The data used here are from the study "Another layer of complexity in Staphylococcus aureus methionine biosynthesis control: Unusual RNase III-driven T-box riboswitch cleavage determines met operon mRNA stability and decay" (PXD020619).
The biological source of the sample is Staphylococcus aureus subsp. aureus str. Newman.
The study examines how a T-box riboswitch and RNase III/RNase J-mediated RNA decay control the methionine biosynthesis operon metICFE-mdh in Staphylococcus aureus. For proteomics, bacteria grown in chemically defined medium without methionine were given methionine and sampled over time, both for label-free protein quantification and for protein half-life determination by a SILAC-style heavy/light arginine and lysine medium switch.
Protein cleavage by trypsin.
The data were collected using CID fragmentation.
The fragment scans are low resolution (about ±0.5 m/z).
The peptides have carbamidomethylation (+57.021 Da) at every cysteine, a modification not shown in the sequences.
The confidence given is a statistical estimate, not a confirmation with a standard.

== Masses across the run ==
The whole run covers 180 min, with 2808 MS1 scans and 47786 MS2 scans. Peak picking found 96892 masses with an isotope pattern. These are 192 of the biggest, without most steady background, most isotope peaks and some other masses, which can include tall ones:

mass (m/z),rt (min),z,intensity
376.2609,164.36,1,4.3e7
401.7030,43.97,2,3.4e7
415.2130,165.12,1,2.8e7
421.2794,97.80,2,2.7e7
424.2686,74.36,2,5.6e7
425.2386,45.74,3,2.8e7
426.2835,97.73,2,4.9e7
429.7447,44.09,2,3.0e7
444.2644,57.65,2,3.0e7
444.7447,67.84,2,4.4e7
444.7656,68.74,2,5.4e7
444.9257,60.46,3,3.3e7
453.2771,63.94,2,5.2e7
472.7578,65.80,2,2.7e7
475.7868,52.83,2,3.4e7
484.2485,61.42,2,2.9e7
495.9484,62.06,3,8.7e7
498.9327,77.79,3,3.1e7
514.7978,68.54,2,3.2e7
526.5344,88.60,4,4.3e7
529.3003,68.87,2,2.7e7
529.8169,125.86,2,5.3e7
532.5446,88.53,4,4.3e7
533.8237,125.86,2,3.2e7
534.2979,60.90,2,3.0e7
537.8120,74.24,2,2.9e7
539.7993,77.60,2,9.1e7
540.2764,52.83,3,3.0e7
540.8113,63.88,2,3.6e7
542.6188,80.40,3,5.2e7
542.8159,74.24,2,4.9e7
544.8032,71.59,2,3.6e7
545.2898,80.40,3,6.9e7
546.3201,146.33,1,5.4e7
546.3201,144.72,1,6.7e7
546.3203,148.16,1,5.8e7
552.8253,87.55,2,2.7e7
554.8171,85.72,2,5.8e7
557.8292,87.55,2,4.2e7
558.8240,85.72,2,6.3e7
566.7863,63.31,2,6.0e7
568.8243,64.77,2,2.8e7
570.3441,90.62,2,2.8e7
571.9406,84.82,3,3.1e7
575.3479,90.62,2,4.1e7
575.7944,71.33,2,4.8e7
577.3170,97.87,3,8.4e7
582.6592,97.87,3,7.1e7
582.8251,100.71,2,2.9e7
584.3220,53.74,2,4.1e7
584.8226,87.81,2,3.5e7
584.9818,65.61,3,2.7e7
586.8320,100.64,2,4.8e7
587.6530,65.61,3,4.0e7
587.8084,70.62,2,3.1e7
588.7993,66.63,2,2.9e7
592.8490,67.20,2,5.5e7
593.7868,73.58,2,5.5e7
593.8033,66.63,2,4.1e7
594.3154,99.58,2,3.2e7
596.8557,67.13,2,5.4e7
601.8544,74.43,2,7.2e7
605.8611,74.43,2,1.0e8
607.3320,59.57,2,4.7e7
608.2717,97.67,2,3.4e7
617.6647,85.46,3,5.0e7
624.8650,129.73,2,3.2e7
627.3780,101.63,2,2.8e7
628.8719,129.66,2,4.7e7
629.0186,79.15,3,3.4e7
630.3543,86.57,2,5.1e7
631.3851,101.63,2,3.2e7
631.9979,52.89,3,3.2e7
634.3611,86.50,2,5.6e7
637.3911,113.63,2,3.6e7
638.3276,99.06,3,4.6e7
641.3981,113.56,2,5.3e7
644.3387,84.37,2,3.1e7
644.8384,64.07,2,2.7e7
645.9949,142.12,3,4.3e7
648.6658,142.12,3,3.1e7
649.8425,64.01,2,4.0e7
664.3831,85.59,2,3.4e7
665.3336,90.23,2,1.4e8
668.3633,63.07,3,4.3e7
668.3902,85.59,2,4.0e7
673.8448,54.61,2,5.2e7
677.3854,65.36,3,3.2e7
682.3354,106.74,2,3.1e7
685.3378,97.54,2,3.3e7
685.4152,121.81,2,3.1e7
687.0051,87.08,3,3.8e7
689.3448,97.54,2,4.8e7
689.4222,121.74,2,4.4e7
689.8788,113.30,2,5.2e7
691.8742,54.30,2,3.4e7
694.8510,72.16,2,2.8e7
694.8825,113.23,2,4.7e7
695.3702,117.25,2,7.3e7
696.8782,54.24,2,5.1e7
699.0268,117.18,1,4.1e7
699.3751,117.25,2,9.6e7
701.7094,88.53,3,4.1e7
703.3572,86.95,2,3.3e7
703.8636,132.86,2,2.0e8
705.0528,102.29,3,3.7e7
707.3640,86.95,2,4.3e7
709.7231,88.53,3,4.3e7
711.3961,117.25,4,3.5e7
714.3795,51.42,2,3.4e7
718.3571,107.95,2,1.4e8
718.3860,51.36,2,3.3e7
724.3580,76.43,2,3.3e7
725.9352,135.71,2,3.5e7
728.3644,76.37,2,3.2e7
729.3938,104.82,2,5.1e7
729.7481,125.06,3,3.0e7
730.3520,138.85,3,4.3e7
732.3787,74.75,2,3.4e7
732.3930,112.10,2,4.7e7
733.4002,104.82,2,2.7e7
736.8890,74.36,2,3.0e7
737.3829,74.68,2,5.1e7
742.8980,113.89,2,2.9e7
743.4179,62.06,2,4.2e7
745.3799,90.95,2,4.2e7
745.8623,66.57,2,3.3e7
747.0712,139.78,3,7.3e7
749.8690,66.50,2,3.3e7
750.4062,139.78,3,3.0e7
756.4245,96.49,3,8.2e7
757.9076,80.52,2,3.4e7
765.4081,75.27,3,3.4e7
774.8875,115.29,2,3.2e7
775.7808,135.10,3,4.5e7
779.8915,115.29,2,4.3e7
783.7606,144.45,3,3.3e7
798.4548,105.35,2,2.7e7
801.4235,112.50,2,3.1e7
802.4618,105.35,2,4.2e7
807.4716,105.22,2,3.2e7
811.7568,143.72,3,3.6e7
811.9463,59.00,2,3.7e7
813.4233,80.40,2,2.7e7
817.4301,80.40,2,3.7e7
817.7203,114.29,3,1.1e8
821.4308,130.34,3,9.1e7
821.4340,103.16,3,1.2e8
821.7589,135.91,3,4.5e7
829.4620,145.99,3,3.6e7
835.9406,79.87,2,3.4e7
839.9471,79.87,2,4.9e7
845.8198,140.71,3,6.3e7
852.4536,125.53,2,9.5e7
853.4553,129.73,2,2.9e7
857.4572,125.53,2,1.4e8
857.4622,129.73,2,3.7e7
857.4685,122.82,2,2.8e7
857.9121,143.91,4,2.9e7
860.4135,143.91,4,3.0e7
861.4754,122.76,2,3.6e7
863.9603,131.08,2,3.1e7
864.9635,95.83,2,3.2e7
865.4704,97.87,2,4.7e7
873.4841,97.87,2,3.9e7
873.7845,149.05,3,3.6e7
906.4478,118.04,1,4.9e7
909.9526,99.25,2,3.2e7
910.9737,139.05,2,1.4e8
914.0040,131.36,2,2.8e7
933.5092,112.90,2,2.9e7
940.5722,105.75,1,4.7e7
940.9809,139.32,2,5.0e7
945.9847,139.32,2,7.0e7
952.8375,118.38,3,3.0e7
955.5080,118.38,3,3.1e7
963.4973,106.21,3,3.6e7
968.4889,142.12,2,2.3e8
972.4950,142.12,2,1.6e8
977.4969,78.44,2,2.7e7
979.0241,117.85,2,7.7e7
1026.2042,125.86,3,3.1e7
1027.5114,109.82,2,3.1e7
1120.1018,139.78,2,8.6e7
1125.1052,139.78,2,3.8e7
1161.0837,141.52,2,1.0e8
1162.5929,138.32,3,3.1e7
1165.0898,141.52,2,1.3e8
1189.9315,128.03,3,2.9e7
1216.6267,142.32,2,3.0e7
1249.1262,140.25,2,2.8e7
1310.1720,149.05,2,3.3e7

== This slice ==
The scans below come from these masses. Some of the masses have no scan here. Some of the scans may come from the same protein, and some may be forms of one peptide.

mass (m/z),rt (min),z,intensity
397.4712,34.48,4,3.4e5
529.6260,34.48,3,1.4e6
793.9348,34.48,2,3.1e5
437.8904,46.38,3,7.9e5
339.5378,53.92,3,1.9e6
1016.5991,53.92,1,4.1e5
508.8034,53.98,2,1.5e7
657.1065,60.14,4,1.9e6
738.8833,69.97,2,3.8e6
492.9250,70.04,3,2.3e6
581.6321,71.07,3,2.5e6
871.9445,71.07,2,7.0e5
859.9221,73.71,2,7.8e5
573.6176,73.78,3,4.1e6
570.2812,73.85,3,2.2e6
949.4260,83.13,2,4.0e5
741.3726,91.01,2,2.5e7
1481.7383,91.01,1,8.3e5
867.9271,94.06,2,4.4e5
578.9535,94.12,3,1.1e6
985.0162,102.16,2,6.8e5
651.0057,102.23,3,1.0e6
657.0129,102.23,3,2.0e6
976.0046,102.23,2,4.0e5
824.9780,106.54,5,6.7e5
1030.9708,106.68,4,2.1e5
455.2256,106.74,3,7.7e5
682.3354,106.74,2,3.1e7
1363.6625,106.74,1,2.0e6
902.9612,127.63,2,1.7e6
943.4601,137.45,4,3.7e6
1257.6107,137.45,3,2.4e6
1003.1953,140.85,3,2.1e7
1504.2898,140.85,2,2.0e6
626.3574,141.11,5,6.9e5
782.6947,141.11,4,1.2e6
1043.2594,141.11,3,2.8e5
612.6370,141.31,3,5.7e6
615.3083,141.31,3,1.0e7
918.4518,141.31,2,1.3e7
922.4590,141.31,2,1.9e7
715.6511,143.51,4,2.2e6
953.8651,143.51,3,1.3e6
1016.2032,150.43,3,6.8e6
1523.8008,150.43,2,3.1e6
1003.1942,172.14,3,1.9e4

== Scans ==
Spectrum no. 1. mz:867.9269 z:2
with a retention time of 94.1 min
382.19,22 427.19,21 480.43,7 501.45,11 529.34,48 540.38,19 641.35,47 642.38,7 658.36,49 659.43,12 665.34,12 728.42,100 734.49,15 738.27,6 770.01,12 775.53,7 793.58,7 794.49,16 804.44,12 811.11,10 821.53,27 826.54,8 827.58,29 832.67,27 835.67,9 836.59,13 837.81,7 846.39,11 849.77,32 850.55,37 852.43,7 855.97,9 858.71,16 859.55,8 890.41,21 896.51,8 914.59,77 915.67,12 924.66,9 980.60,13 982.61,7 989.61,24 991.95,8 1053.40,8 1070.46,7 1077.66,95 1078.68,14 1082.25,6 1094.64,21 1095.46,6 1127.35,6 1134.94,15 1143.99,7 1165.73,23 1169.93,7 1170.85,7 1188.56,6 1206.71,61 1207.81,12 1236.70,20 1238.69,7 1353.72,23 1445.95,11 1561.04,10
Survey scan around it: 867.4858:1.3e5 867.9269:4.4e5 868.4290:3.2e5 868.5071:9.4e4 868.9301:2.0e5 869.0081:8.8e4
Peak assignments: 728.42 y6, 1077.66 y9, 914.59 y8, 1206.71 y10, 658.36 b6, 529.34 b5, 641.35 y5 or b6-NH3, 827.58 y7, 821.53 b7, 989.61 b9-H2O, 1353.72 y11, 382.19 b4, 1094.64 b10, 427.19 y3, 890.41 b8-H2O, 540.38 y4, 734.49 y12²⁺, 1078.68 y9 13C, 804.44 b7-NH3, 770.01 y13²⁺, 1207.81 y10 13C, 659.43 b6 13C, 915.67 y8 13C, 501.45 a5, 896.51 y8-H2O, 1095.46 b10 13C, 1188.56 y10-H2O
Sequence: [Delta:H(2)C(2)]-LGANFEYSVSTLHDR
Estimated probability: 90%
Protein: Elongation factor G (fusA, P68790)

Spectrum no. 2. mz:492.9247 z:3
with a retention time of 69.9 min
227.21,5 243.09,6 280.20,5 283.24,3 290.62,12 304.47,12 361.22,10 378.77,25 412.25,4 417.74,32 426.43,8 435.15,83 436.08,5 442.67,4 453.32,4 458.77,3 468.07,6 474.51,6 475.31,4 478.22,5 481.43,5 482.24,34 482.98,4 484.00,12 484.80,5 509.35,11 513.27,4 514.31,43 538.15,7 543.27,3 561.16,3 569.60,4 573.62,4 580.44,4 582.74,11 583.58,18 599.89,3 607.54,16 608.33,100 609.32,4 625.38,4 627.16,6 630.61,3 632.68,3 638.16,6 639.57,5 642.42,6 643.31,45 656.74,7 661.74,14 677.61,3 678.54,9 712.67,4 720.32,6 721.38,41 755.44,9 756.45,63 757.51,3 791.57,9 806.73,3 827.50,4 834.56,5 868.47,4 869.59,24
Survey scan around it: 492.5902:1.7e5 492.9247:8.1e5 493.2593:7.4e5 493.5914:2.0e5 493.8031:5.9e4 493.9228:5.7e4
Peak assignments: 608.33 b5, 435.15 y7²⁺, 756.45 y6, 643.31 y5, 514.31 y4, 721.38 b6, 482.24 b8²⁺, 417.74 b7²⁺, 378.77 y6²⁺, 869.59 y7, 661.74 b11²⁺ or y11-H2O²⁺, 509.35 b4, 361.22 b6²⁺, 426.43 y7-H2O²⁺, 834.56 b7, 280.20 b2-NH3, 625.38 y5-H2O, 412.25 b3, 609.32 b5 13C, 757.51 y6 13C
Sequence: K[Label:13C(6)15N(2)]CDPVILEPMMK[Label:13C(6)15N(2)]
Estimated probability: 99%
Protein: Elongation factor G (fusA, P68790)

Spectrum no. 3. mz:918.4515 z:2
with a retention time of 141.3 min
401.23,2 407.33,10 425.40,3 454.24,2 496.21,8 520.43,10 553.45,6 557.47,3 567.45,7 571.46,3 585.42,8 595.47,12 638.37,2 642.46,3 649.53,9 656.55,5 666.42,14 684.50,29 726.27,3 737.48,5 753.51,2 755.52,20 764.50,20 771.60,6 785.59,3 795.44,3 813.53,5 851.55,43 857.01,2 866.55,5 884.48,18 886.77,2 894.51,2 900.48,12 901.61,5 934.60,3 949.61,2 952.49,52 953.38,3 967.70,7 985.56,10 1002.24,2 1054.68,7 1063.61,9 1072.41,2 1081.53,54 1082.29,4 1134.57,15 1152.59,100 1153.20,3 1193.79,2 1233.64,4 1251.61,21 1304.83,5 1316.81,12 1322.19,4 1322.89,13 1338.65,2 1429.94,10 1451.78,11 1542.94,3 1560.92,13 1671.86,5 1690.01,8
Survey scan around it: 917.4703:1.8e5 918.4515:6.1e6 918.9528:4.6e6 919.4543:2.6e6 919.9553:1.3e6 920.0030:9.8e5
Peak assignments: 1152.59 y10, 1081.53 y9, 952.49 y8, 851.55 y7, 684.50 b7, 1251.61 y11, 764.50 y6, 755.52 b8, 884.48 b9, 1134.57 y10-H2O, 666.42 b7-H2O, 1322.89 y12, 1560.92 b15, 1316.81 b13, 1451.78 y13, 1429.94 b14, 520.43 y4, 985.56 b10, 407.33 y3, 1063.61 y9-H2O, 649.53 y5, 496.21 b5-H2O, 585.42 b6, 1690.01 b16, 967.70 b10-H2O, 1054.68 b11-H2O, 567.45 b6-H2O, 737.48 b8-H2O, 656.55 a7, 866.55 b9-H2O, 1671.86 b16-H2O, 1304.83 y12-H2O, 1233.64 y11-H2O, 953.38 y8 13C, 1542.94 b15-H2O, 934.60 y8-H2O, 557.47 a6
Sequence: ASLIEAVAETSDELMEK
Estimated probability: 99%
Protein: Elongation factor G (fusA, P68790)

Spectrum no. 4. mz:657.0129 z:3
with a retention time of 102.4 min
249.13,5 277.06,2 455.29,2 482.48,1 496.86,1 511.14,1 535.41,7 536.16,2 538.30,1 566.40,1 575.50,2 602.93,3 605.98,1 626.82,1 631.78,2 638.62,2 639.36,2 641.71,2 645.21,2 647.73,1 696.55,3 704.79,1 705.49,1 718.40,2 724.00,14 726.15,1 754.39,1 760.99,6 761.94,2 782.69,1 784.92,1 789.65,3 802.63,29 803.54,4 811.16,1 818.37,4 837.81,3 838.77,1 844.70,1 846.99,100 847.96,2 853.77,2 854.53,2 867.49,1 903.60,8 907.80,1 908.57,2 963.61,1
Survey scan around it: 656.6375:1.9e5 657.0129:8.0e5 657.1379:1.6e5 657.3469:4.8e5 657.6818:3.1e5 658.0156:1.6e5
Peak assignments: 846.99 y15²⁺, 903.60 y16²⁺, 760.99 y13²⁺, 249.13 a2, 818.37 y14²⁺, 696.55 y12²⁺, 631.78 y11²⁺, 277.06 b2, 575.50 y10²⁺
Sequence: YLGDEEISVSELK[Label:13C(6)15N(2)]EAIR[Label:13C(6)15N(4)]
Estimated probability: 99%
Protein: Elongation factor G (fusA, P68790)

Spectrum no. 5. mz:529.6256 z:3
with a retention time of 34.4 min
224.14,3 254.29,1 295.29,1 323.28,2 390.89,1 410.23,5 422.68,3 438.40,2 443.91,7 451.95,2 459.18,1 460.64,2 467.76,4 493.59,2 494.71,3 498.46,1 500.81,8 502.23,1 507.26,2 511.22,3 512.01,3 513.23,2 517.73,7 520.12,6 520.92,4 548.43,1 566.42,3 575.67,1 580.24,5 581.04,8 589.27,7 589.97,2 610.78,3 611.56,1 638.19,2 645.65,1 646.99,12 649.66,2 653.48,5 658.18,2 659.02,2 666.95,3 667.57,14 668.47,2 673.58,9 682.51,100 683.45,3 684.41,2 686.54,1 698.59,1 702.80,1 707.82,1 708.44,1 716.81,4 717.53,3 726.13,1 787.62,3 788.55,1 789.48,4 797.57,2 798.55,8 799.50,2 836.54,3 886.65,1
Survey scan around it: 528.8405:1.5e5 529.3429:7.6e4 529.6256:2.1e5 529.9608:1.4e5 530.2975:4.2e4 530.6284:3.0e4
Peak assignments: 682.51 y12²⁺, 667.57 y6 or b12²⁺, 646.99 y11²⁺, 673.58 y12-H2O²⁺, 798.55 y7, 653.48 b6, 410.23 b4, 789.48 b7, 566.42 y5, 224.14 b2, 799.50 y7 13C
Sequence: SK[Label:13C(6)15N(2)]ADQDK[Label:13C(6)15N(2)]MTQALVK[Label:13C(6)15N(2)]
Estimated probability: 99%
Protein: Elongation factor G (fusA, P68790)

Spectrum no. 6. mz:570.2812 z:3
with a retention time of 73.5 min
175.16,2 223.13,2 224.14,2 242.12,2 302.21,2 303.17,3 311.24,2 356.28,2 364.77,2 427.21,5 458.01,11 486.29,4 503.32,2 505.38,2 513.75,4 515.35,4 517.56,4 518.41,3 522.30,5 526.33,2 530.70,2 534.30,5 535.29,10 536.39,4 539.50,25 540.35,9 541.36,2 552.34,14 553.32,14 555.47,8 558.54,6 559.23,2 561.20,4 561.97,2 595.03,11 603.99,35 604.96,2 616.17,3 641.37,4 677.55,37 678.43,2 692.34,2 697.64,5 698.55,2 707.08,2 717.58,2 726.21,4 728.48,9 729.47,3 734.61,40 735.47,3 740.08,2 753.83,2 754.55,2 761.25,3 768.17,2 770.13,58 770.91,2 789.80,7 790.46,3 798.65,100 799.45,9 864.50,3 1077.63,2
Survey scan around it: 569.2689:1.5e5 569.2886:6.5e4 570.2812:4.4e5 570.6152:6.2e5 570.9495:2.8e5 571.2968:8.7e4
Compared with scan 1, this peptide measures about 26.02 Da lighter. Recurring here: that scan's y3, y6, y9, y12²⁺ and y13²⁺. Shifted by that mass: scan 1's b4 to 356.28, b5 to 503.32.
Peak assignments: 798.65 y14²⁺, 770.13 y13²⁺, 734.61 y12²⁺, 677.55 y11²⁺, 603.99 y10²⁺, 539.50 y9²⁺, 458.01 y8²⁺, 595.03 y10-H2O²⁺, 728.48 y6, 427.21 y3, 522.30 y4-H2O, 486.29 b5-NH3, 641.37 y5, 729.47 y6 13C, 175.16 y1, 503.32 b5, 1077.63 y9, 356.28 b4, 242.12 b3
Sequence: LGANFEYSVSTLHDR
Estimated probability: 99%
Protein: Elongation factor G (fusA, P68790)

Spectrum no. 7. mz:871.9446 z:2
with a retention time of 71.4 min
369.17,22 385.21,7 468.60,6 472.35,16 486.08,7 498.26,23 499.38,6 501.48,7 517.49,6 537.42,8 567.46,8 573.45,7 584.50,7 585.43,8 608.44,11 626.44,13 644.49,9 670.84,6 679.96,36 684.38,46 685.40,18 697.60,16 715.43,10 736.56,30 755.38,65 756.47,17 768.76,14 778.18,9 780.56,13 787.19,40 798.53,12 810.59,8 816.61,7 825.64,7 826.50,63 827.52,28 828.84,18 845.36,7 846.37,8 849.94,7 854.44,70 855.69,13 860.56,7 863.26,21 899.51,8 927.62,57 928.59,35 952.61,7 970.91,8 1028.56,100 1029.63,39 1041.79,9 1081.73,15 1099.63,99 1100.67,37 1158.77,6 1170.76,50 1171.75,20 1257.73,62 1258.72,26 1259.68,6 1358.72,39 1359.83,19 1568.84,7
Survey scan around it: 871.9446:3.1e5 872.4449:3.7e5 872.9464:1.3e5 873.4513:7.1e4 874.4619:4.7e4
Peak assignments: 1028.56 y9, 1099.63 y10, 755.38 y6, 826.50 y7, 1257.73 y12, 927.62 y8, 1170.76 y11, 684.38 y5, 787.19 y15²⁺, 1029.63 y9 13C, 1358.72 y13, 1100.67 y10 13C, 679.96 y13²⁺, 928.59 y8 13C, 736.56 y14²⁺, 827.52 y7 13C, 1258.72 y12 13C, 498.26 y4, 369.17 y3, 863.26 precursor-H2O²⁺, 1171.75 y11 13C, 1359.83 y13 13C, 685.40 y5 13C, 756.47 y6 13C, 697.60 b8-H2O, 1081.73 y10-H2O, 626.44 b7-H2O, 798.53 b9-H2O, 715.43 b8, 644.49 b7, 778.18 y15-H2O²⁺, 1041.79 b12-H2O, 899.51 b10-H2O, 816.61 b9, 385.21 b4, 573.45 b6, 1568.84 b16, 499.38 y4 13C, 468.60 b5-H2O
Sequence: GITITSAATTAAWEGHR
Estimated probability: 99%
Protein: Elongation factor G (fusA, P68790)

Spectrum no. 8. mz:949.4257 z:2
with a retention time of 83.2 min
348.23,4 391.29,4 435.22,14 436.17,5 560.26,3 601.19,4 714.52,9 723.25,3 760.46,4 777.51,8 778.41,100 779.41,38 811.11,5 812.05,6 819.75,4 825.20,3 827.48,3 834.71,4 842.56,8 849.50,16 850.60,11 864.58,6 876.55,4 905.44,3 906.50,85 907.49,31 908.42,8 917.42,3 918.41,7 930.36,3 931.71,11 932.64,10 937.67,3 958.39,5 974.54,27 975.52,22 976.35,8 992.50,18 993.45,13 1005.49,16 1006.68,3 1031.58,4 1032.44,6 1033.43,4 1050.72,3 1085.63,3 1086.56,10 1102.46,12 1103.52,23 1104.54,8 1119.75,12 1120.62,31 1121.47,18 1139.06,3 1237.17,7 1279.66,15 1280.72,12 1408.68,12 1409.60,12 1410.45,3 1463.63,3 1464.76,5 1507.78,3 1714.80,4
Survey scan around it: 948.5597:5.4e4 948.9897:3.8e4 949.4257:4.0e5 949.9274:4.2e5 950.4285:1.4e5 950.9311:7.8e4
Peak assignments: 778.41 y6, 906.50 y8, 907.49 y8 13C, 1120.62 b10, 974.54 b8-H2O, 1103.52 b10-NH3, 992.50 b8, 1121.47 b10 13C, 849.50 y7, 1005.49 y9, 1279.66 y11, 435.22 y3, 993.45 b8 13C, 1119.75 y10, 1102.46 b10-H2O, 1408.68 y12, 1280.72 y11 13C, 1409.60 y12 13C, 1104.54 b10-NH3 13C, 1032.44 b9-NH3, 436.17 y3 13C, 760.46 y6-H2O, 348.23 y2, 601.19 b5-H2O, 1033.43 b9-NH3 13C, 1031.58 b9-H2O, 391.29 b3, 1463.63 b13, 560.26 y10²⁺, 1006.68 y9 13C, 1507.78 y13
Sequence: EFNVECNVGAPM[Oxidation]VSYR[Label:13C(6)15N(4)]
Estimated probability: 98%
Protein: Elongation factor G (fusA, P68790)

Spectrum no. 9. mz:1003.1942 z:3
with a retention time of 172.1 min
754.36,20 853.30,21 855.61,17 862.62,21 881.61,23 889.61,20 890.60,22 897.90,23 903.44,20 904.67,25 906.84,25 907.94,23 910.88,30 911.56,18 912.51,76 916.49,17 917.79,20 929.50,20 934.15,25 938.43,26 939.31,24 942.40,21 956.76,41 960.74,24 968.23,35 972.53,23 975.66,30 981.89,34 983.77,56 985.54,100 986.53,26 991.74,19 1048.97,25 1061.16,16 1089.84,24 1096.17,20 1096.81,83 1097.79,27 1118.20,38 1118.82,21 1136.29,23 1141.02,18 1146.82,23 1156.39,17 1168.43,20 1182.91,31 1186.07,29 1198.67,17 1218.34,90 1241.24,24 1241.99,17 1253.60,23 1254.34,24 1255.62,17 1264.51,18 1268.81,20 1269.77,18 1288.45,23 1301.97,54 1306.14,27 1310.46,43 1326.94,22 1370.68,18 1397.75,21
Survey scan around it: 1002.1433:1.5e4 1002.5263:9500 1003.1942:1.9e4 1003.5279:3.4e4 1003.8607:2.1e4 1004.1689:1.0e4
Peak assignments: 1096.81 y10, 912.51 y8, 983.77 y9, 1301.97 y25²⁺, 956.76 b18²⁺, 1097.79 y10 13C, 889.61 b8, 855.61 y7
Sequence: EYIPSVEAGLK[Label:13C(6)15N(2)]DAMENGVLAGYPLIDVK[Label:13C(6)15N(2)]
Estimated probability: 65%
Protein: Elongation factor G (fusA, P68790), if the peptide is right

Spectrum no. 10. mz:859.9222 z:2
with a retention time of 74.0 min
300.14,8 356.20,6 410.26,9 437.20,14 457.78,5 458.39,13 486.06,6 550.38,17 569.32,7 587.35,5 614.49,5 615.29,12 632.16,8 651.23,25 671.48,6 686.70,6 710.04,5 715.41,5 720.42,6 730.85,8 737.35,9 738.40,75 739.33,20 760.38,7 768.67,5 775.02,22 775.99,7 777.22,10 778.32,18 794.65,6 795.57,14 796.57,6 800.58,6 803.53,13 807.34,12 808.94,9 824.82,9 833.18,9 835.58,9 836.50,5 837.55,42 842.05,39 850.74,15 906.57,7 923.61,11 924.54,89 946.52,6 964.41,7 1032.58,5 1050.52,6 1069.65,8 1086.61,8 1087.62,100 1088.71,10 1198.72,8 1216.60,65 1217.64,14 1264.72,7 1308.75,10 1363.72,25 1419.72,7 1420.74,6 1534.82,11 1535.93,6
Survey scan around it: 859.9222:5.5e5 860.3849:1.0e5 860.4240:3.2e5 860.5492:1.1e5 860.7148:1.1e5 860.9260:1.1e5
Relative to scan 6, this peptide measures about 10.01 Da heavier. Recurring here: scan 6's b4. Shifted by that mass, divided by the ion's charge: scan 6's y3 to 437.20, y6 to 738.40, y9 to 1087.62, y13²⁺ to 775.02, y14²⁺ to 803.53.
Peak assignments: 1087.62 y9, 924.54 y8, 738.40 y6, 1216.60 y10, 837.55 y7, 1363.72 y11, 775.02 y13²⁺, 739.33 y6 13C, 778.32 b7-NH3, 550.38 y4, 850.74 precursor-H2O²⁺, 437.20 y3, 795.57 b7, 1217.64 y10 13C, 803.53 y14²⁺, 615.29 b6-NH3, 1534.82 b14, 1088.71 y9 13C, 410.26 y7-H2O²⁺, 1198.72 y10-H2O, 1069.65 y9-H2O, 300.14 y2, 1264.72 b12-H2O, 964.41 b9-NH3, 906.57 y8-H2O, 1419.72 b13, 1050.52 b10-H2O, 1535.93 b14 13C, 356.20 b4, 796.57 b7 13C, 720.42 y6-H2O, 1420.74 b13 13C, 614.49 b6-H2O
Sequence: LGANFEYSVSTLHDR[Label:13C(6)15N(4)]
Estimated probability: 99%
Protein: Elongation factor G (fusA, P68790)

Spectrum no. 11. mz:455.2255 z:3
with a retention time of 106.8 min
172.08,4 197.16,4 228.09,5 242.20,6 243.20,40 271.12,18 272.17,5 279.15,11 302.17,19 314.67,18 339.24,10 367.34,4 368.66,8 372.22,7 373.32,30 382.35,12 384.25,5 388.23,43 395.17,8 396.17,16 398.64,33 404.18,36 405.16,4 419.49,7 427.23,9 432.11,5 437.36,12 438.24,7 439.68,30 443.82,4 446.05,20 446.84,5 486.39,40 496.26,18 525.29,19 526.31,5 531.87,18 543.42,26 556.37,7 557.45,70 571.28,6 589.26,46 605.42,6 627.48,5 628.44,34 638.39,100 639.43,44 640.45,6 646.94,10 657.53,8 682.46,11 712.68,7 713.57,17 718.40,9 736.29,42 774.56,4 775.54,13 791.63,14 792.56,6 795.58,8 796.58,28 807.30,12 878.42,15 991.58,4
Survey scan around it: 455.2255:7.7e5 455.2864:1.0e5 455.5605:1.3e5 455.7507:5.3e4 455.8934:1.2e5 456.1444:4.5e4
Peak assignments: 557.45 y5, 589.26 b6, 388.23 y7²⁺, 736.29 b7, 486.39 y4, 404.18 b8²⁺, 628.44 y6, 373.32 y3, 439.68 b9²⁺, 302.17 b3 or y2, 531.87 y10²⁺ or b11²⁺, 314.67 y6²⁺, 496.26 b10²⁺, 878.42 b9, 775.54 y7, 807.30 b8, 279.15 y5²⁺, 646.94 y12²⁺, 368.66 b7²⁺, 395.17 b8-H2O²⁺, 605.42 b12²⁺, 571.28 b6-H2O, 443.82 y8-H2O²⁺, 991.58 b10
Sequence: ADDSAEFAALAFK[Label:13C(6)15N(2)]
Estimated probability: 99%
Protein: Elongation factor G (fusA, P68790)

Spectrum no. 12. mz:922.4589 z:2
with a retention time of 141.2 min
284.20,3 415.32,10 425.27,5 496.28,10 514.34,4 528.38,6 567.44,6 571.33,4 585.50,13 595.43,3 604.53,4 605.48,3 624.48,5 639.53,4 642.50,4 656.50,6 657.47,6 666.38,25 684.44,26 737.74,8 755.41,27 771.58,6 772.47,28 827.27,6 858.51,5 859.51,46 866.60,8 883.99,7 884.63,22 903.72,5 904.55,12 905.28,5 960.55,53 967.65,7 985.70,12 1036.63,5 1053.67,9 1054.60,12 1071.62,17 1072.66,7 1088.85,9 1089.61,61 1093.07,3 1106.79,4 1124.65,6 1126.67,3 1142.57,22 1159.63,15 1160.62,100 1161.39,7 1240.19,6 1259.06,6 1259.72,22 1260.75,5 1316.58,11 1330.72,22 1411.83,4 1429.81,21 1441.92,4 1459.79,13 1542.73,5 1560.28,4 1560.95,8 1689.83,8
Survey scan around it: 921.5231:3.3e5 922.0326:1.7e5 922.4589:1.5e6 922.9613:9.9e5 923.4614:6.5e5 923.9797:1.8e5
Compared with scan 3, this peptide measures about 8.01 Da heavier. Shared peaks include scan 3's b6, b7, b9, b10, b14, b15 and b16. Shifted by that mass: scan 3's y3 to 415.32, y4 to 528.38, y5 to 657.47, y6 to 772.47, y7 to 859.51.
Peak assignments: 1160.62 y10, 1089.61 y9, 960.55 y8, 859.51 y7, 772.47 y6, 755.41 y6-NH3 or b8, 684.44 b7, 1330.72 y12, 1259.72 y11, 884.63 b9, 1142.57 y10-H2O, 1429.81 b14, 1071.62 y9-H2O, 1159.63 a12, 1459.79 y13, 585.50 b6, 985.70 b10, 1054.60 b11-H2O, 415.32 y3, 496.28 b5-H2O, 1689.83 b16, 1560.95 b15, 866.60 b9-H2O, 967.65 b10-H2O, 656.50 a7, 657.47 y5, 528.38 y4, 567.44 b6-H2O, 1260.75 y11 13C, 1411.83 b14-H2O, 514.34 b5, 639.53 y5-H2O, 284.20 y2
Sequence: ASLIEAVAETSDELMEK[Label:13C(6)15N(2)]
Estimated probability: 99%
Protein: Elongation factor G (fusA, P68790)

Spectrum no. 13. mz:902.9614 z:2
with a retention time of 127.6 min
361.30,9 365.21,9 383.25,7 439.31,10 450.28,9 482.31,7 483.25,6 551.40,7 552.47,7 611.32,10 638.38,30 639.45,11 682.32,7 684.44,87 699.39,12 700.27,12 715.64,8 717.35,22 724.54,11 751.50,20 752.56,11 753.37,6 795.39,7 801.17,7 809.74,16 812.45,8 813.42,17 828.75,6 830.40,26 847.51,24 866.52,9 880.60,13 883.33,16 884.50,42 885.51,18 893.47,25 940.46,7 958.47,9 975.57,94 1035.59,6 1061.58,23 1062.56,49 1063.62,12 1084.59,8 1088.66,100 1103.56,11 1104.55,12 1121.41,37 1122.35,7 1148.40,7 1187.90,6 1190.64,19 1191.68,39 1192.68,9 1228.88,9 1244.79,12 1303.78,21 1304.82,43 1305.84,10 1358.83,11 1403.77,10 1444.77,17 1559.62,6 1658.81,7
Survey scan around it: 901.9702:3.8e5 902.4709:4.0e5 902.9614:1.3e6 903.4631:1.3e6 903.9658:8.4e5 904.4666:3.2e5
Peak assignments: 1088.66 y10, 975.57 y9, 684.44 y6, 884.50 b9-NH3, 1121.41 b11, 830.40 b8, 847.51 y7, 717.35 b7, 885.51 b9-NH3 13C, 1444.77 b14, 813.42 b8-NH3, 883.33 b9-H2O, 699.39 b7-H2O, 1244.79 y12, 1104.55 b11-NH3, 1358.83 y13, 1103.56 b11-H2O, 958.47 b10, 361.30 y3, 812.45 b8-H2O, 940.46 b10-H2O, 1658.81 b16, 1122.35 b11 13C, 801.17 y15-H2O²⁺, 1187.90 y11, 1559.62 b15
Sequence: DAMENGVLAGYPLIDVK
Estimated probability: 99%
Protein: Elongation factor G (fusA, P68790)

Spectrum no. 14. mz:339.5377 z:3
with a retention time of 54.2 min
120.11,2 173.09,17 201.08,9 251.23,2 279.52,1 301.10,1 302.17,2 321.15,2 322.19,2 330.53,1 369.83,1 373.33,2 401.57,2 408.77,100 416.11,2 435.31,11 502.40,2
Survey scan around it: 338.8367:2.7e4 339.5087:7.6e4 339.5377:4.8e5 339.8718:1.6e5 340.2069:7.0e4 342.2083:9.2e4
Peak assignments: 408.77 y7²⁺, 173.09 a2, 201.08 b2 or b4²⁺
Sequence: SIAEDIIKK
Estimated probability: 99%
Protein: Elongation factor G (fusA, P68790)

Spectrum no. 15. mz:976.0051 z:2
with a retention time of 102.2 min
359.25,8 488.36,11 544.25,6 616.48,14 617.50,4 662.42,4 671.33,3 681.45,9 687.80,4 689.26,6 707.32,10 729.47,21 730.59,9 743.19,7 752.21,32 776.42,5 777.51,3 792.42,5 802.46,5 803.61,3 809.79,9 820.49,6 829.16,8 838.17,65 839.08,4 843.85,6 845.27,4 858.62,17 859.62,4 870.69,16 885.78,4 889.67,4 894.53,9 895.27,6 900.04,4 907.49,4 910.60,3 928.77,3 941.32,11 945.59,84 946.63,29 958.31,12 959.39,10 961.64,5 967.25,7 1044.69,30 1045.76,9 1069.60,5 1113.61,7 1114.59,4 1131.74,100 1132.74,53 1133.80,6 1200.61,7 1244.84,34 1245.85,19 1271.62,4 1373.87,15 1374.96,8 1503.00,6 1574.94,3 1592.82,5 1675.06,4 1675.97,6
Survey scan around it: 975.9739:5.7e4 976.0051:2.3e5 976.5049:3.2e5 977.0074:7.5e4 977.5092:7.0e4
Against scan 4, this peptide measures about 18.02 Da lighter. Shifted by that mass, divided by the ion's charge: scan 4's y13²⁺ to 752.21, y14²⁺ to 809.79, y15²⁺ to 838.17, y16²⁺ to 894.53.
Peak assignments: 1131.74 y10, 945.59 y8, 838.17 y15²⁺, 1132.74 y10 13C, 1244.84 y11, 752.21 y13²⁺, 1044.69 y9, 946.63 y8 13C, 729.47 y6, 1245.85 y11 13C, 858.62 y7, 1373.87 y12, 616.48 y5, 488.36 y4, 707.32 b6, 730.59 y6 13C, 809.79 y14²⁺, 1045.76 y9 13C, 894.53 y16²⁺, 829.16 y15-H2O²⁺, 1374.96 y12 13C, 359.25 y3, 1113.61 y10-H2O, 967.25 precursor-H2O²⁺, 689.26 b6-H2O, 1503.00 y13, 820.49 b7, 792.42 a7, 802.46 b7-H2O, 1592.82 b14, 859.62 y7 13C, 907.49 b8, 617.50 y5 13C, 1675.06 y15, 1574.94 b14-H2O
Sequence: YLGDEEISVSELKEAIR
Estimated probability: 99%
Protein: Elongation factor G (fusA, P68790)

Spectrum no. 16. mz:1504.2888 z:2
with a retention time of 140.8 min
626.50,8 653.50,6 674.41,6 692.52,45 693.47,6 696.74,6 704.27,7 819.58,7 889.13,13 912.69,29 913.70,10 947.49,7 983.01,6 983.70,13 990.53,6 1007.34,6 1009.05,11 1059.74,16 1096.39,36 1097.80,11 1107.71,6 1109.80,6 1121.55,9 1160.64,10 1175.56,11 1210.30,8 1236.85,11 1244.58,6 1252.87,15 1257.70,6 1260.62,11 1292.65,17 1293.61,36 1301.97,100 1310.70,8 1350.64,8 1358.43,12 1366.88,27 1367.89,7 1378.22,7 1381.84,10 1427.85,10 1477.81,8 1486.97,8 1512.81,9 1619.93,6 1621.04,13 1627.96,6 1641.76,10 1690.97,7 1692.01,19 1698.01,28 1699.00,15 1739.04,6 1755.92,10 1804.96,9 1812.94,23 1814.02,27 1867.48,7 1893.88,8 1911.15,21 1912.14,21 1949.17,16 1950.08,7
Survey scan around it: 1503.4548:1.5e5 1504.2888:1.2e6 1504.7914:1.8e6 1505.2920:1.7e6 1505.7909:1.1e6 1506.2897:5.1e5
Peak assignments: 1301.97 y25²⁺, 692.52 y6, 1293.61 b12-NH3, 912.69 y8, 1698.01 y16, 1366.88 y13, 1812.94 b17 or y17, 1292.65 b12-H2O or y25-H2O²⁺, 1949.17 y18, 1059.74 b10, 1699.00 y16 13C, 1252.87 y12, 983.70 y9, 1358.43 y26²⁺, 1381.84 b13, 1641.76 b15, 913.70 y8 13C, 1755.92 b16, 1512.81 b14, 1893.88 b18-H2O, 1310.70 b12, 1367.89 y13 13C, 1950.08 y18 13C, 693.47 y6 13C, 1739.04 b16-NH3
Sequence: EYIPSVEAGLK[Label:13C(6)15N(2)]DAMENGVLAGYPLIDVK[Label:13C(6)15N(2)]
Estimated probability: 99%
Protein: Elongation factor G (fusA, P68790)

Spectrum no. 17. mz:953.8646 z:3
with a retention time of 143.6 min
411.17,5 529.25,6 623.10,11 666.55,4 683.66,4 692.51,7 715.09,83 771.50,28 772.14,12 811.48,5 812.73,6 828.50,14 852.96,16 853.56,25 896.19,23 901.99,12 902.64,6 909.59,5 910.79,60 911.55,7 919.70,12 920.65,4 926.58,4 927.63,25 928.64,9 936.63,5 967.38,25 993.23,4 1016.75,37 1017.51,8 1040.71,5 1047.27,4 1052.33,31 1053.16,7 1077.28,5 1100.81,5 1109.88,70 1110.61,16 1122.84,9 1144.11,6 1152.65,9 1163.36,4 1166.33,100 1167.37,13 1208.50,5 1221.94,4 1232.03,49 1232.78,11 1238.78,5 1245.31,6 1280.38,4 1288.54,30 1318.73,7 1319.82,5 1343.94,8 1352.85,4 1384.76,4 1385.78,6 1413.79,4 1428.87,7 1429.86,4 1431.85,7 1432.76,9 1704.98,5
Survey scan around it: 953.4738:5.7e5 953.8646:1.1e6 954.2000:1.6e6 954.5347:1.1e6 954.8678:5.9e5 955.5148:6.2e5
Peak assignments: 1166.33 y21²⁺, 715.09 y13²⁺, 1109.88 y20²⁺, 910.79 y16²⁺, 1232.03 y22²⁺, 1016.75 y18²⁺, 1052.33 y19²⁺, 1288.54 y23²⁺, 771.50 y14²⁺, 967.38 y17²⁺, 927.63 b9, 896.19 b25³⁺ or y24-H2O³⁺, 852.96 y15²⁺, 828.50 b8, 919.70 y8, 623.10 y11²⁺, 928.64 b9 13C, 692.51 y6, 1431.85 b13, 1428.87 y13, 1318.73 b12, 529.25 b5, 1100.81 y20-H2O²⁺, 811.48 b8-NH3, 909.59 b9-H2O, 1704.98 y15, 1040.71 b10, 1319.82 b12 13C, 1429.86 y13 13C, 666.55 y12²⁺, 1413.79 b13-H2O, 920.65 y8 13C
Sequence: GVQLMLDAVIDYLPSPLDVKPIIGHR
Estimated probability: 99%
Protein: Elongation factor G (fusA, P68790)

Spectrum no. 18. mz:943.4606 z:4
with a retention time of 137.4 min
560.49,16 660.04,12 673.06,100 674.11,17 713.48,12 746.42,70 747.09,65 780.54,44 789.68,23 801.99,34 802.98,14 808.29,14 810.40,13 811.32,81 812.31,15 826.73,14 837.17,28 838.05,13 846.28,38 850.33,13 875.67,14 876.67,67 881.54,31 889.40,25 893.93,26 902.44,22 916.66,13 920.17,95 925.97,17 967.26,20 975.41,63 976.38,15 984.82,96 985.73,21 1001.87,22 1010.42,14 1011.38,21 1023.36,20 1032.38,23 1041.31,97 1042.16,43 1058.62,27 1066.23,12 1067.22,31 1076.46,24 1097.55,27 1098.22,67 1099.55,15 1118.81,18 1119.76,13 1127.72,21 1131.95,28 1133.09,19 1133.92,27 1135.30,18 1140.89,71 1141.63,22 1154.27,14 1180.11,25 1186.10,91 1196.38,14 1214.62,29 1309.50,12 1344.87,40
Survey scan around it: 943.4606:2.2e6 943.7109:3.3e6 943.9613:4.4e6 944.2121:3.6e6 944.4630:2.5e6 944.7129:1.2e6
Peak assignments: 673.06 y12²⁺, 1041.31 y18²⁺, 984.82 y17²⁺, 920.17 y16²⁺, 1140.89 b21²⁺, 746.42 y13²⁺, 876.67 y15²⁺, 1344.87 y12, 846.28 y22³⁺ or b16²⁺, 1067.22 b20-H2O²⁺, 1097.55 y19²⁺, 1076.46 b20²⁺, 902.44 b17²⁺, 967.26 b18²⁺, 1118.81 y10, 1154.27 y20²⁺, 808.29 y21³⁺, 1010.42 b19²⁺, 1119.76 y10 13C
Sequence: DTGTGDTLCGEKNDIILESMEFPEPVIHLSVEPK
Estimated probability: 90%
Protein: Elongation factor G (fusA, P68790)

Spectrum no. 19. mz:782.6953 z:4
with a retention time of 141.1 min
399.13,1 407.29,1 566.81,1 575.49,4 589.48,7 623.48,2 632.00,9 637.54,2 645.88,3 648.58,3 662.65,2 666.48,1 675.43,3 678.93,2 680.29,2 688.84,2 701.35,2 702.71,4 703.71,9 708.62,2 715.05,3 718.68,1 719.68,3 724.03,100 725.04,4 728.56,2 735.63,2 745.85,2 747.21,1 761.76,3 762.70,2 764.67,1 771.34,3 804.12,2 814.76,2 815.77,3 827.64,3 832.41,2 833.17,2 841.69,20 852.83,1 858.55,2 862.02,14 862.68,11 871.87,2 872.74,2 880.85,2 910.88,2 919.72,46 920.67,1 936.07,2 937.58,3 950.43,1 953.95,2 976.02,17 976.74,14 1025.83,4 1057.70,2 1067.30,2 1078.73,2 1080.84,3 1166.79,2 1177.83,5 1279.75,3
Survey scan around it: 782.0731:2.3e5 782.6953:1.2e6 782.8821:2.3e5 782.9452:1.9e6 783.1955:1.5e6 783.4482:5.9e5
Peak assignments: 724.03 y13²⁺, 919.72 y16²⁺ or y8-H2O, 841.69 b15²⁺, 976.02 y17²⁺, 862.02 y15²⁺, 632.00 y11²⁺, 703.71 b13²⁺, 589.48 b11²⁺, 1177.83 b11, 702.71 y6, 1025.83 y18²⁺, 937.58 y8, 648.58 b6
Sequence: NK[Label:13C(6)15N(2)]GVQLMLDAVIDYLPSPLDVK[Label:13C(6)15N(2)]PIIGHR[Label:13C(6)15N(4)]
Estimated probability: 90%
Protein: Elongation factor G (fusA, P68790)

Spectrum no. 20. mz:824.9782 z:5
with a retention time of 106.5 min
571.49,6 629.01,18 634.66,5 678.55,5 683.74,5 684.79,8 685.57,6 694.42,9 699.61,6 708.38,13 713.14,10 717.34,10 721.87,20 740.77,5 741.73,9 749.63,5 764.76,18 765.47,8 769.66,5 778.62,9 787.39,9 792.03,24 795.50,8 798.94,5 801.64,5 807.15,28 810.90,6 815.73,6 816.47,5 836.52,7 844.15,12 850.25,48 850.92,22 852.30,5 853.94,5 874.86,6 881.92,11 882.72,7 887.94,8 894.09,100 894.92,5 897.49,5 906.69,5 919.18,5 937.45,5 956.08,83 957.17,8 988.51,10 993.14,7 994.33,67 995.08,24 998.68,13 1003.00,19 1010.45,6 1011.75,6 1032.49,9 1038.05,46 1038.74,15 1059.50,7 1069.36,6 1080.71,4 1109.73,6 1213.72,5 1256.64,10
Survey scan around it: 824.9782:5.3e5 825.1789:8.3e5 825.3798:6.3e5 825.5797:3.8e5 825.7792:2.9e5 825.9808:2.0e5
Peak assignments: 894.09 y24³⁺, 956.08 y25³⁺, 994.33 y26³⁺, 850.25 y23³⁺, 1038.05 y27³⁺, 807.15 y22³⁺, 792.03 y15²⁺, 764.76 y21³⁺, 629.01 b12²⁺, 1038.74 y9, 1256.64 b12, 787.39 b14²⁺, 694.42 y5, 741.73 y14²⁺, 795.50 b8, 765.47 y6, 836.52 y7, 1010.45 b10, 1213.72 b21²⁺, 937.45 y8
Sequence: IGETHEGASQMDWMEQEQDR[Label:13C(6)15N(4)]GITITSAATTAAWEGHR[Label:13C(6)15N(4)]
Estimated probability: 99%
Protein: Elongation factor G (fusA, P68790)

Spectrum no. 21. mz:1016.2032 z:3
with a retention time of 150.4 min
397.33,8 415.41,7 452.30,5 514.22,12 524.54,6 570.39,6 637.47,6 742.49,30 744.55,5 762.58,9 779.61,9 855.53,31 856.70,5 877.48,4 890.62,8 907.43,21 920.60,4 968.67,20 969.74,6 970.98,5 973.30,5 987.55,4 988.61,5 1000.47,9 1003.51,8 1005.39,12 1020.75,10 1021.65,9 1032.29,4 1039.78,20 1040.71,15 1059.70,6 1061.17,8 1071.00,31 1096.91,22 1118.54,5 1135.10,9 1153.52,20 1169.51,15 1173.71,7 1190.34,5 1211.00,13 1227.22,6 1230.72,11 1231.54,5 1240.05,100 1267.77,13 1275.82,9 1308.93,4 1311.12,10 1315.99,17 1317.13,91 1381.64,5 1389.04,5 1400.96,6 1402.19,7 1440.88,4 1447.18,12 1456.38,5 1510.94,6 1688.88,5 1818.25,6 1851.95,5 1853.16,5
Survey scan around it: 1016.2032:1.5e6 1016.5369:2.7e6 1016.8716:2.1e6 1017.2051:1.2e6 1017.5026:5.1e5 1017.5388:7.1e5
Peak assignments: 1240.05 y22²⁺, 1317.13 b25²⁺, 1071.00 y19²⁺, 855.53 y7, 742.49 y6, 1096.91 b21²⁺, 907.43 b9, 1039.78 y9, 968.67 y8, 1153.52 b22²⁺, 1315.99 y11, 1040.71 y9 13C, 1211.00 b23²⁺, 514.22 y4, 1447.18 b27²⁺, 1230.72 b12, 1020.75 b10, 1311.12 y24²⁺, 762.58 b8-NH3, 779.61 b8, 890.62 b9-NH3, 397.33 y3-H2O, 415.41 y3, 969.74 y8 13C, 1231.54 b12 13C, 744.55 b15²⁺, 1688.88 y14, 1381.64 b26²⁺, 856.70 y7 13C
Sequence: LQANAAPIQLPIGAEDEFEAIIDLVEMK[Label:13C(6)15N(2)]
Estimated probability: 99%
Protein: Elongation factor G (fusA, P68790)

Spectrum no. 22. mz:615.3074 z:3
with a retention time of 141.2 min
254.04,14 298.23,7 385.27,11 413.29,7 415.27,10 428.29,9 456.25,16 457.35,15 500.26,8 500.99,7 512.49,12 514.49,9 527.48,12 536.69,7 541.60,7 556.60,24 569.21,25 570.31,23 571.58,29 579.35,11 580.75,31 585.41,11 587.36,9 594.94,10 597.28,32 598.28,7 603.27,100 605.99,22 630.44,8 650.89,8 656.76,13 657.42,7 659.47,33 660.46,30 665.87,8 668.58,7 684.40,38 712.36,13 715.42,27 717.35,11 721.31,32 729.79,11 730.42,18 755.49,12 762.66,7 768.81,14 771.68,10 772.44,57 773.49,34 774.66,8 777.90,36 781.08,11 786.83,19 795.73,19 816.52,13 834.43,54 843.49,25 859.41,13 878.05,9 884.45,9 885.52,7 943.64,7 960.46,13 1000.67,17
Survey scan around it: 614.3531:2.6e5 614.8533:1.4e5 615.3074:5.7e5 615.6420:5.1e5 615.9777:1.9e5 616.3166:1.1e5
The same neutral mass as scan 12, in a different charge state and at about the same time. Shared peaks include scan 12's b6, b7, b9, y3, y5, y6, y7 and y8.
Peak assignments: 772.44 y6, 684.40 b7, 773.49 y6 13C, 580.75 y10²⁺, 715.42 b14²⁺, 843.49 y15²⁺, 786.83 y14²⁺, 730.42 y13²⁺, 960.46 y8, 859.41 y7, 755.49 b8, 585.41 b6, 385.27 b4, 781.08 b15²⁺, 415.27 y3, 884.45 b9, 630.44 y11²⁺, 665.87 y12²⁺, 657.42 y5
Sequence: ASLIEAVAETSDELMEK[Label:13C(6)15N(2)]
Estimated probability: 99%
Protein: Elongation factor G (fusA, P68790)

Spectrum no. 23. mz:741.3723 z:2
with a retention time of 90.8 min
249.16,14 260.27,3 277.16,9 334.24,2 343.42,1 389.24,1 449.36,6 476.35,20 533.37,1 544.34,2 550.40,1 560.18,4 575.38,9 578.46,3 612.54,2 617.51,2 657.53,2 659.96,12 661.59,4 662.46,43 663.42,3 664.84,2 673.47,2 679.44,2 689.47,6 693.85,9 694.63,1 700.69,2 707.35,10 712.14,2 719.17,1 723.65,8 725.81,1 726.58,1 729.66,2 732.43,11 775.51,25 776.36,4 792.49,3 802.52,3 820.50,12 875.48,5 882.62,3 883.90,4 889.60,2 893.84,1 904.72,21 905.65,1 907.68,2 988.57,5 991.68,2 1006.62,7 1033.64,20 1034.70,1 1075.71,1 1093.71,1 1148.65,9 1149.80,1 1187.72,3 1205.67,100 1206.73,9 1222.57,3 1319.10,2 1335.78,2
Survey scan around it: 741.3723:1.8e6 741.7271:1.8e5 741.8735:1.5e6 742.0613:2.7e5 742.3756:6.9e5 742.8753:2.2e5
Against scan 15, this peptide measures about 469.27 Da lighter. Recurring here: scan 15's b6, b7 and b8. Shifted by that mass: scan 15's y6 to 260.27 (y2 here), y8 to 476.35 (y4 here), y9 to 575.38 (y5 here), y10 to 662.46 (y6 here), y11 to 775.51 (y7 here).
Peak assignments: 1205.67 y11, 662.46 y6, 775.51 y7, 904.72 y8, 476.35 y4, 1033.64 y9, 249.16 a2, 659.96 y12²⁺, 820.50 b7, 732.43 precursor-H2O²⁺, 707.35 b6, 1206.73 y11 13C, 1148.65 y10, 575.38 y5, 277.16 b2, 1006.62 b9, 449.36 b4, 689.47 b6-H2O, 988.57 b9-H2O, 560.18 b5-H2O, 776.36 y7 13C, 578.46 b5, 1187.72 y11-H2O, 792.49 a7, 802.52 b7-H2O, 1222.57 b11, 663.42 y6 13C, 260.27 y2, 334.24 b3, 889.60 b8-H2O, 907.68 b8, 1034.70 y9 13C, 1149.80 y10 13C, 905.65 y8 13C
Sequence: YLGDEEISVSELK
Estimated probability: 99%
Protein: Elongation factor G (fusA, P68790)

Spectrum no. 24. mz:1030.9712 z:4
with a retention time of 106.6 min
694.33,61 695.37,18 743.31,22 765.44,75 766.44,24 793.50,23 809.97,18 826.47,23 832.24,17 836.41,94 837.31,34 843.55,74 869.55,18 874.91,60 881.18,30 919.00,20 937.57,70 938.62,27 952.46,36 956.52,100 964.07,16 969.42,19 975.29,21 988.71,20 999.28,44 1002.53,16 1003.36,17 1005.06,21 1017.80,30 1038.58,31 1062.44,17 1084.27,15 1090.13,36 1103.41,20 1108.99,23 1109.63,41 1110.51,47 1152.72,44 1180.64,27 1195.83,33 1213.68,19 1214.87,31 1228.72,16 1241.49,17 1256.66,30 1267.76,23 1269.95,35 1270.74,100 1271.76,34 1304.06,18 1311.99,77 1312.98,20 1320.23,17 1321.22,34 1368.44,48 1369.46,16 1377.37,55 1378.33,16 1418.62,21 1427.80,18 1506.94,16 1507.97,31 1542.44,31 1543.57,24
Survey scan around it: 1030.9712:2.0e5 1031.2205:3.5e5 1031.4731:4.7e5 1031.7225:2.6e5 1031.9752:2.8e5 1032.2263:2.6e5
The same neutral mass as scan 20, at another charge and at about the same time. Shared peaks include that scan's b12, b21²⁺, y5, y6, y7, y8 and y9.
Peak assignments: 836.41 y7, 765.44 y6, 937.57 y8, 694.33 y5, 1377.37 b24²⁺, 1109.63 y10, 952.46 b25³⁺, 1269.95 b22²⁺, 837.31 y7 13C, 1038.58 y9, 1542.44 b28²⁺, 1256.66 b12, 881.18 b23³⁺, 1017.80 y19²⁺, 1180.64 y11, 938.62 y8 13C, 766.44 y6 13C, 1267.76 y12, 1005.06 b27³⁺, 1213.68 b21²⁺, 695.37 y5 13C, 1427.80 b25²⁺, 1062.44 b29³⁺, 1506.94 b27²⁺
Sequence: IGETHEGASQMDWMEQEQDR[Label:13C(6)15N(4)]GITITSAATTAAWEGHR[Label:13C(6)15N(4)]
Estimated probability: 90%
Protein: Elongation factor G (fusA, P68790)

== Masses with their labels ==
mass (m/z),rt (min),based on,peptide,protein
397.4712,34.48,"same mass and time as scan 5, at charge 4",SK[Label:13C(6)15N(2)]ADQDK[Label:13C(6)15N(2)]MTQALVK[Label:13C(6)15N(2)],fusA
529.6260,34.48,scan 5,SK[Label:13C(6)15N(2)]ADQDK[Label:13C(6)15N(2)]MTQALVK[Label:13C(6)15N(2)],fusA
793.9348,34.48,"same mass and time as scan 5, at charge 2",SK[Label:13C(6)15N(2)]ADQDK[Label:13C(6)15N(2)]MTQALVK[Label:13C(6)15N(2)],fusA
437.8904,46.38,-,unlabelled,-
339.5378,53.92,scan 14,SIAEDIIKK,fusA
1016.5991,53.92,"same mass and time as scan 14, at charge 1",SIAEDIIKK,fusA
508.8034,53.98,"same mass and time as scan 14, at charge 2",SIAEDIIKK,fusA
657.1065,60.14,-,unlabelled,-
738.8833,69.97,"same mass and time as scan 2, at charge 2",K[Label:13C(6)15N(2)]CDPVILEPMMK[Label:13C(6)15N(2)],fusA
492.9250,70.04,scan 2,K[Label:13C(6)15N(2)]CDPVILEPMMK[Label:13C(6)15N(2)],fusA
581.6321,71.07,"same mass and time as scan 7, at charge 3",GITITSAATTAAWEGHR,fusA
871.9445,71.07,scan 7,GITITSAATTAAWEGHR,fusA
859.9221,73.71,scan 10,LGANFEYSVSTLHDR[Label:13C(6)15N(4)],fusA
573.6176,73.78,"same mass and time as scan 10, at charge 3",LGANFEYSVSTLHDR[Label:13C(6)15N(4)],fusA
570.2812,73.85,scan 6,LGANFEYSVSTLHDR,fusA
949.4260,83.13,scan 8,EFNVECNVGAPM[Oxidation]VSYR[Label:13C(6)15N(4)],fusA
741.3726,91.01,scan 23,YLGDEEISVSELK,fusA
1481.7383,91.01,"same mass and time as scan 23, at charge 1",YLGDEEISVSELK,fusA
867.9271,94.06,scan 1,[Delta:H(2)C(2)]-LGANFEYSVSTLHDR,fusA
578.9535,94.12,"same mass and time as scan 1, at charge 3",[Delta:H(2)C(2)]-LGANFEYSVSTLHDR,fusA
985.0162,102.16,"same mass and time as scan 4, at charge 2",YLGDEEISVSELK[Label:13C(6)15N(2)]EAIR[Label:13C(6)15N(4)],fusA
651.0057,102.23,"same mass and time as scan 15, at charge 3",YLGDEEISVSELKEAIR,fusA
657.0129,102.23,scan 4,YLGDEEISVSELK[Label:13C(6)15N(2)]EAIR[Label:13C(6)15N(4)],fusA
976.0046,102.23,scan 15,YLGDEEISVSELKEAIR,fusA
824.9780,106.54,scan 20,IGETHEGASQMDWMEQEQDR[Label:13C(6)15N(4)]GITITSAATTAAWEGHR[Label:13C(6)15N(4)],fusA
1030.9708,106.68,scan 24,IGETHEGASQMDWMEQEQDR[Label:13C(6)15N(4)]GITITSAATTAAWEGHR[Label:13C(6)15N(4)],fusA
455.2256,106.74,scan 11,ADDSAEFAALAFK[Label:13C(6)15N(2)],fusA
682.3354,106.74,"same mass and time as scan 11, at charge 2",ADDSAEFAALAFK[Label:13C(6)15N(2)],fusA
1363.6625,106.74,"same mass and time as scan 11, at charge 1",ADDSAEFAALAFK[Label:13C(6)15N(2)],fusA
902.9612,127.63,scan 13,DAMENGVLAGYPLIDVK,fusA
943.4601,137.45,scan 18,DTGTGDTLCGEKNDIILESMEFPEPVIHLSVEPK,fusA
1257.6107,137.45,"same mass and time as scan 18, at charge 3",DTGTGDTLCGEKNDIILESMEFPEPVIHLSVEPK,fusA
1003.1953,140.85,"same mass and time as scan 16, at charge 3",EYIPSVEAGLK[Label:13C(6)15N(2)]DAMENGVLAGYPLIDVK[Label:13C(6)15N(2)],fusA
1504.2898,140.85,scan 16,EYIPSVEAGLK[Label:13C(6)15N(2)]DAMENGVLAGYPLIDVK[Label:13C(6)15N(2)],fusA
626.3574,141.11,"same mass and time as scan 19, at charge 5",NK[Label:13C(6)15N(2)]GVQLMLDAVIDYLPSPLDVK[Label:13C(6)15N(2)]PIIGHR[Label:13C(6)15N(4)],fusA
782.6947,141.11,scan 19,NK[Label:13C(6)15N(2)]GVQLMLDAVIDYLPSPLDVK[Label:13C(6)15N(2)]PIIGHR[Label:13C(6)15N(4)],fusA
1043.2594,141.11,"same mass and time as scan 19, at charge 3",NK[Label:13C(6)15N(2)]GVQLMLDAVIDYLPSPLDVK[Label:13C(6)15N(2)]PIIGHR[Label:13C(6)15N(4)],fusA
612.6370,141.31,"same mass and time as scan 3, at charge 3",ASLIEAVAETSDELMEK,fusA
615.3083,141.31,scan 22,ASLIEAVAETSDELMEK[Label:13C(6)15N(2)],fusA
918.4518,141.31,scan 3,ASLIEAVAETSDELMEK,fusA
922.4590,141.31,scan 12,ASLIEAVAETSDELMEK[Label:13C(6)15N(2)],fusA
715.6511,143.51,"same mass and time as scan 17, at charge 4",GVQLMLDAVIDYLPSPLDVKPIIGHR,fusA
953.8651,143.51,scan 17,GVQLMLDAVIDYLPSPLDVKPIIGHR,fusA
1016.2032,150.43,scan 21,LQANAAPIQLPIGAEDEFEAIIDLVEMK[Label:13C(6)15N(2)],fusA
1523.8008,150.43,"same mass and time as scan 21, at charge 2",LQANAAPIQLPIGAEDEFEAIIDLVEMK[Label:13C(6)15N(2)],fusA
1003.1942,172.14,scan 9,EYIPSVEAGLK[Label:13C(6)15N(2)]DAMENGVLAGYPLIDVK[Label:13C(6)15N(2)] (uncertain),"fusA, if the peptide is right"

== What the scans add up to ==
- Scans 1, 2, 3, 4, 5, 6, 7, 8, 10, 11, 12, 13, 14, 15, 16, 17, 18, 19, 20, 21, 22, 23 and 24: 17 peptides of Elongation factor G (fusA, P68790). These scans cover residues 40-76, 140-182, 212-245, 264-291, 303-315, 382-429, 468-483, 536-563, 595-606 and 681-689 of its 693 residues. Scan 9 may belong here too.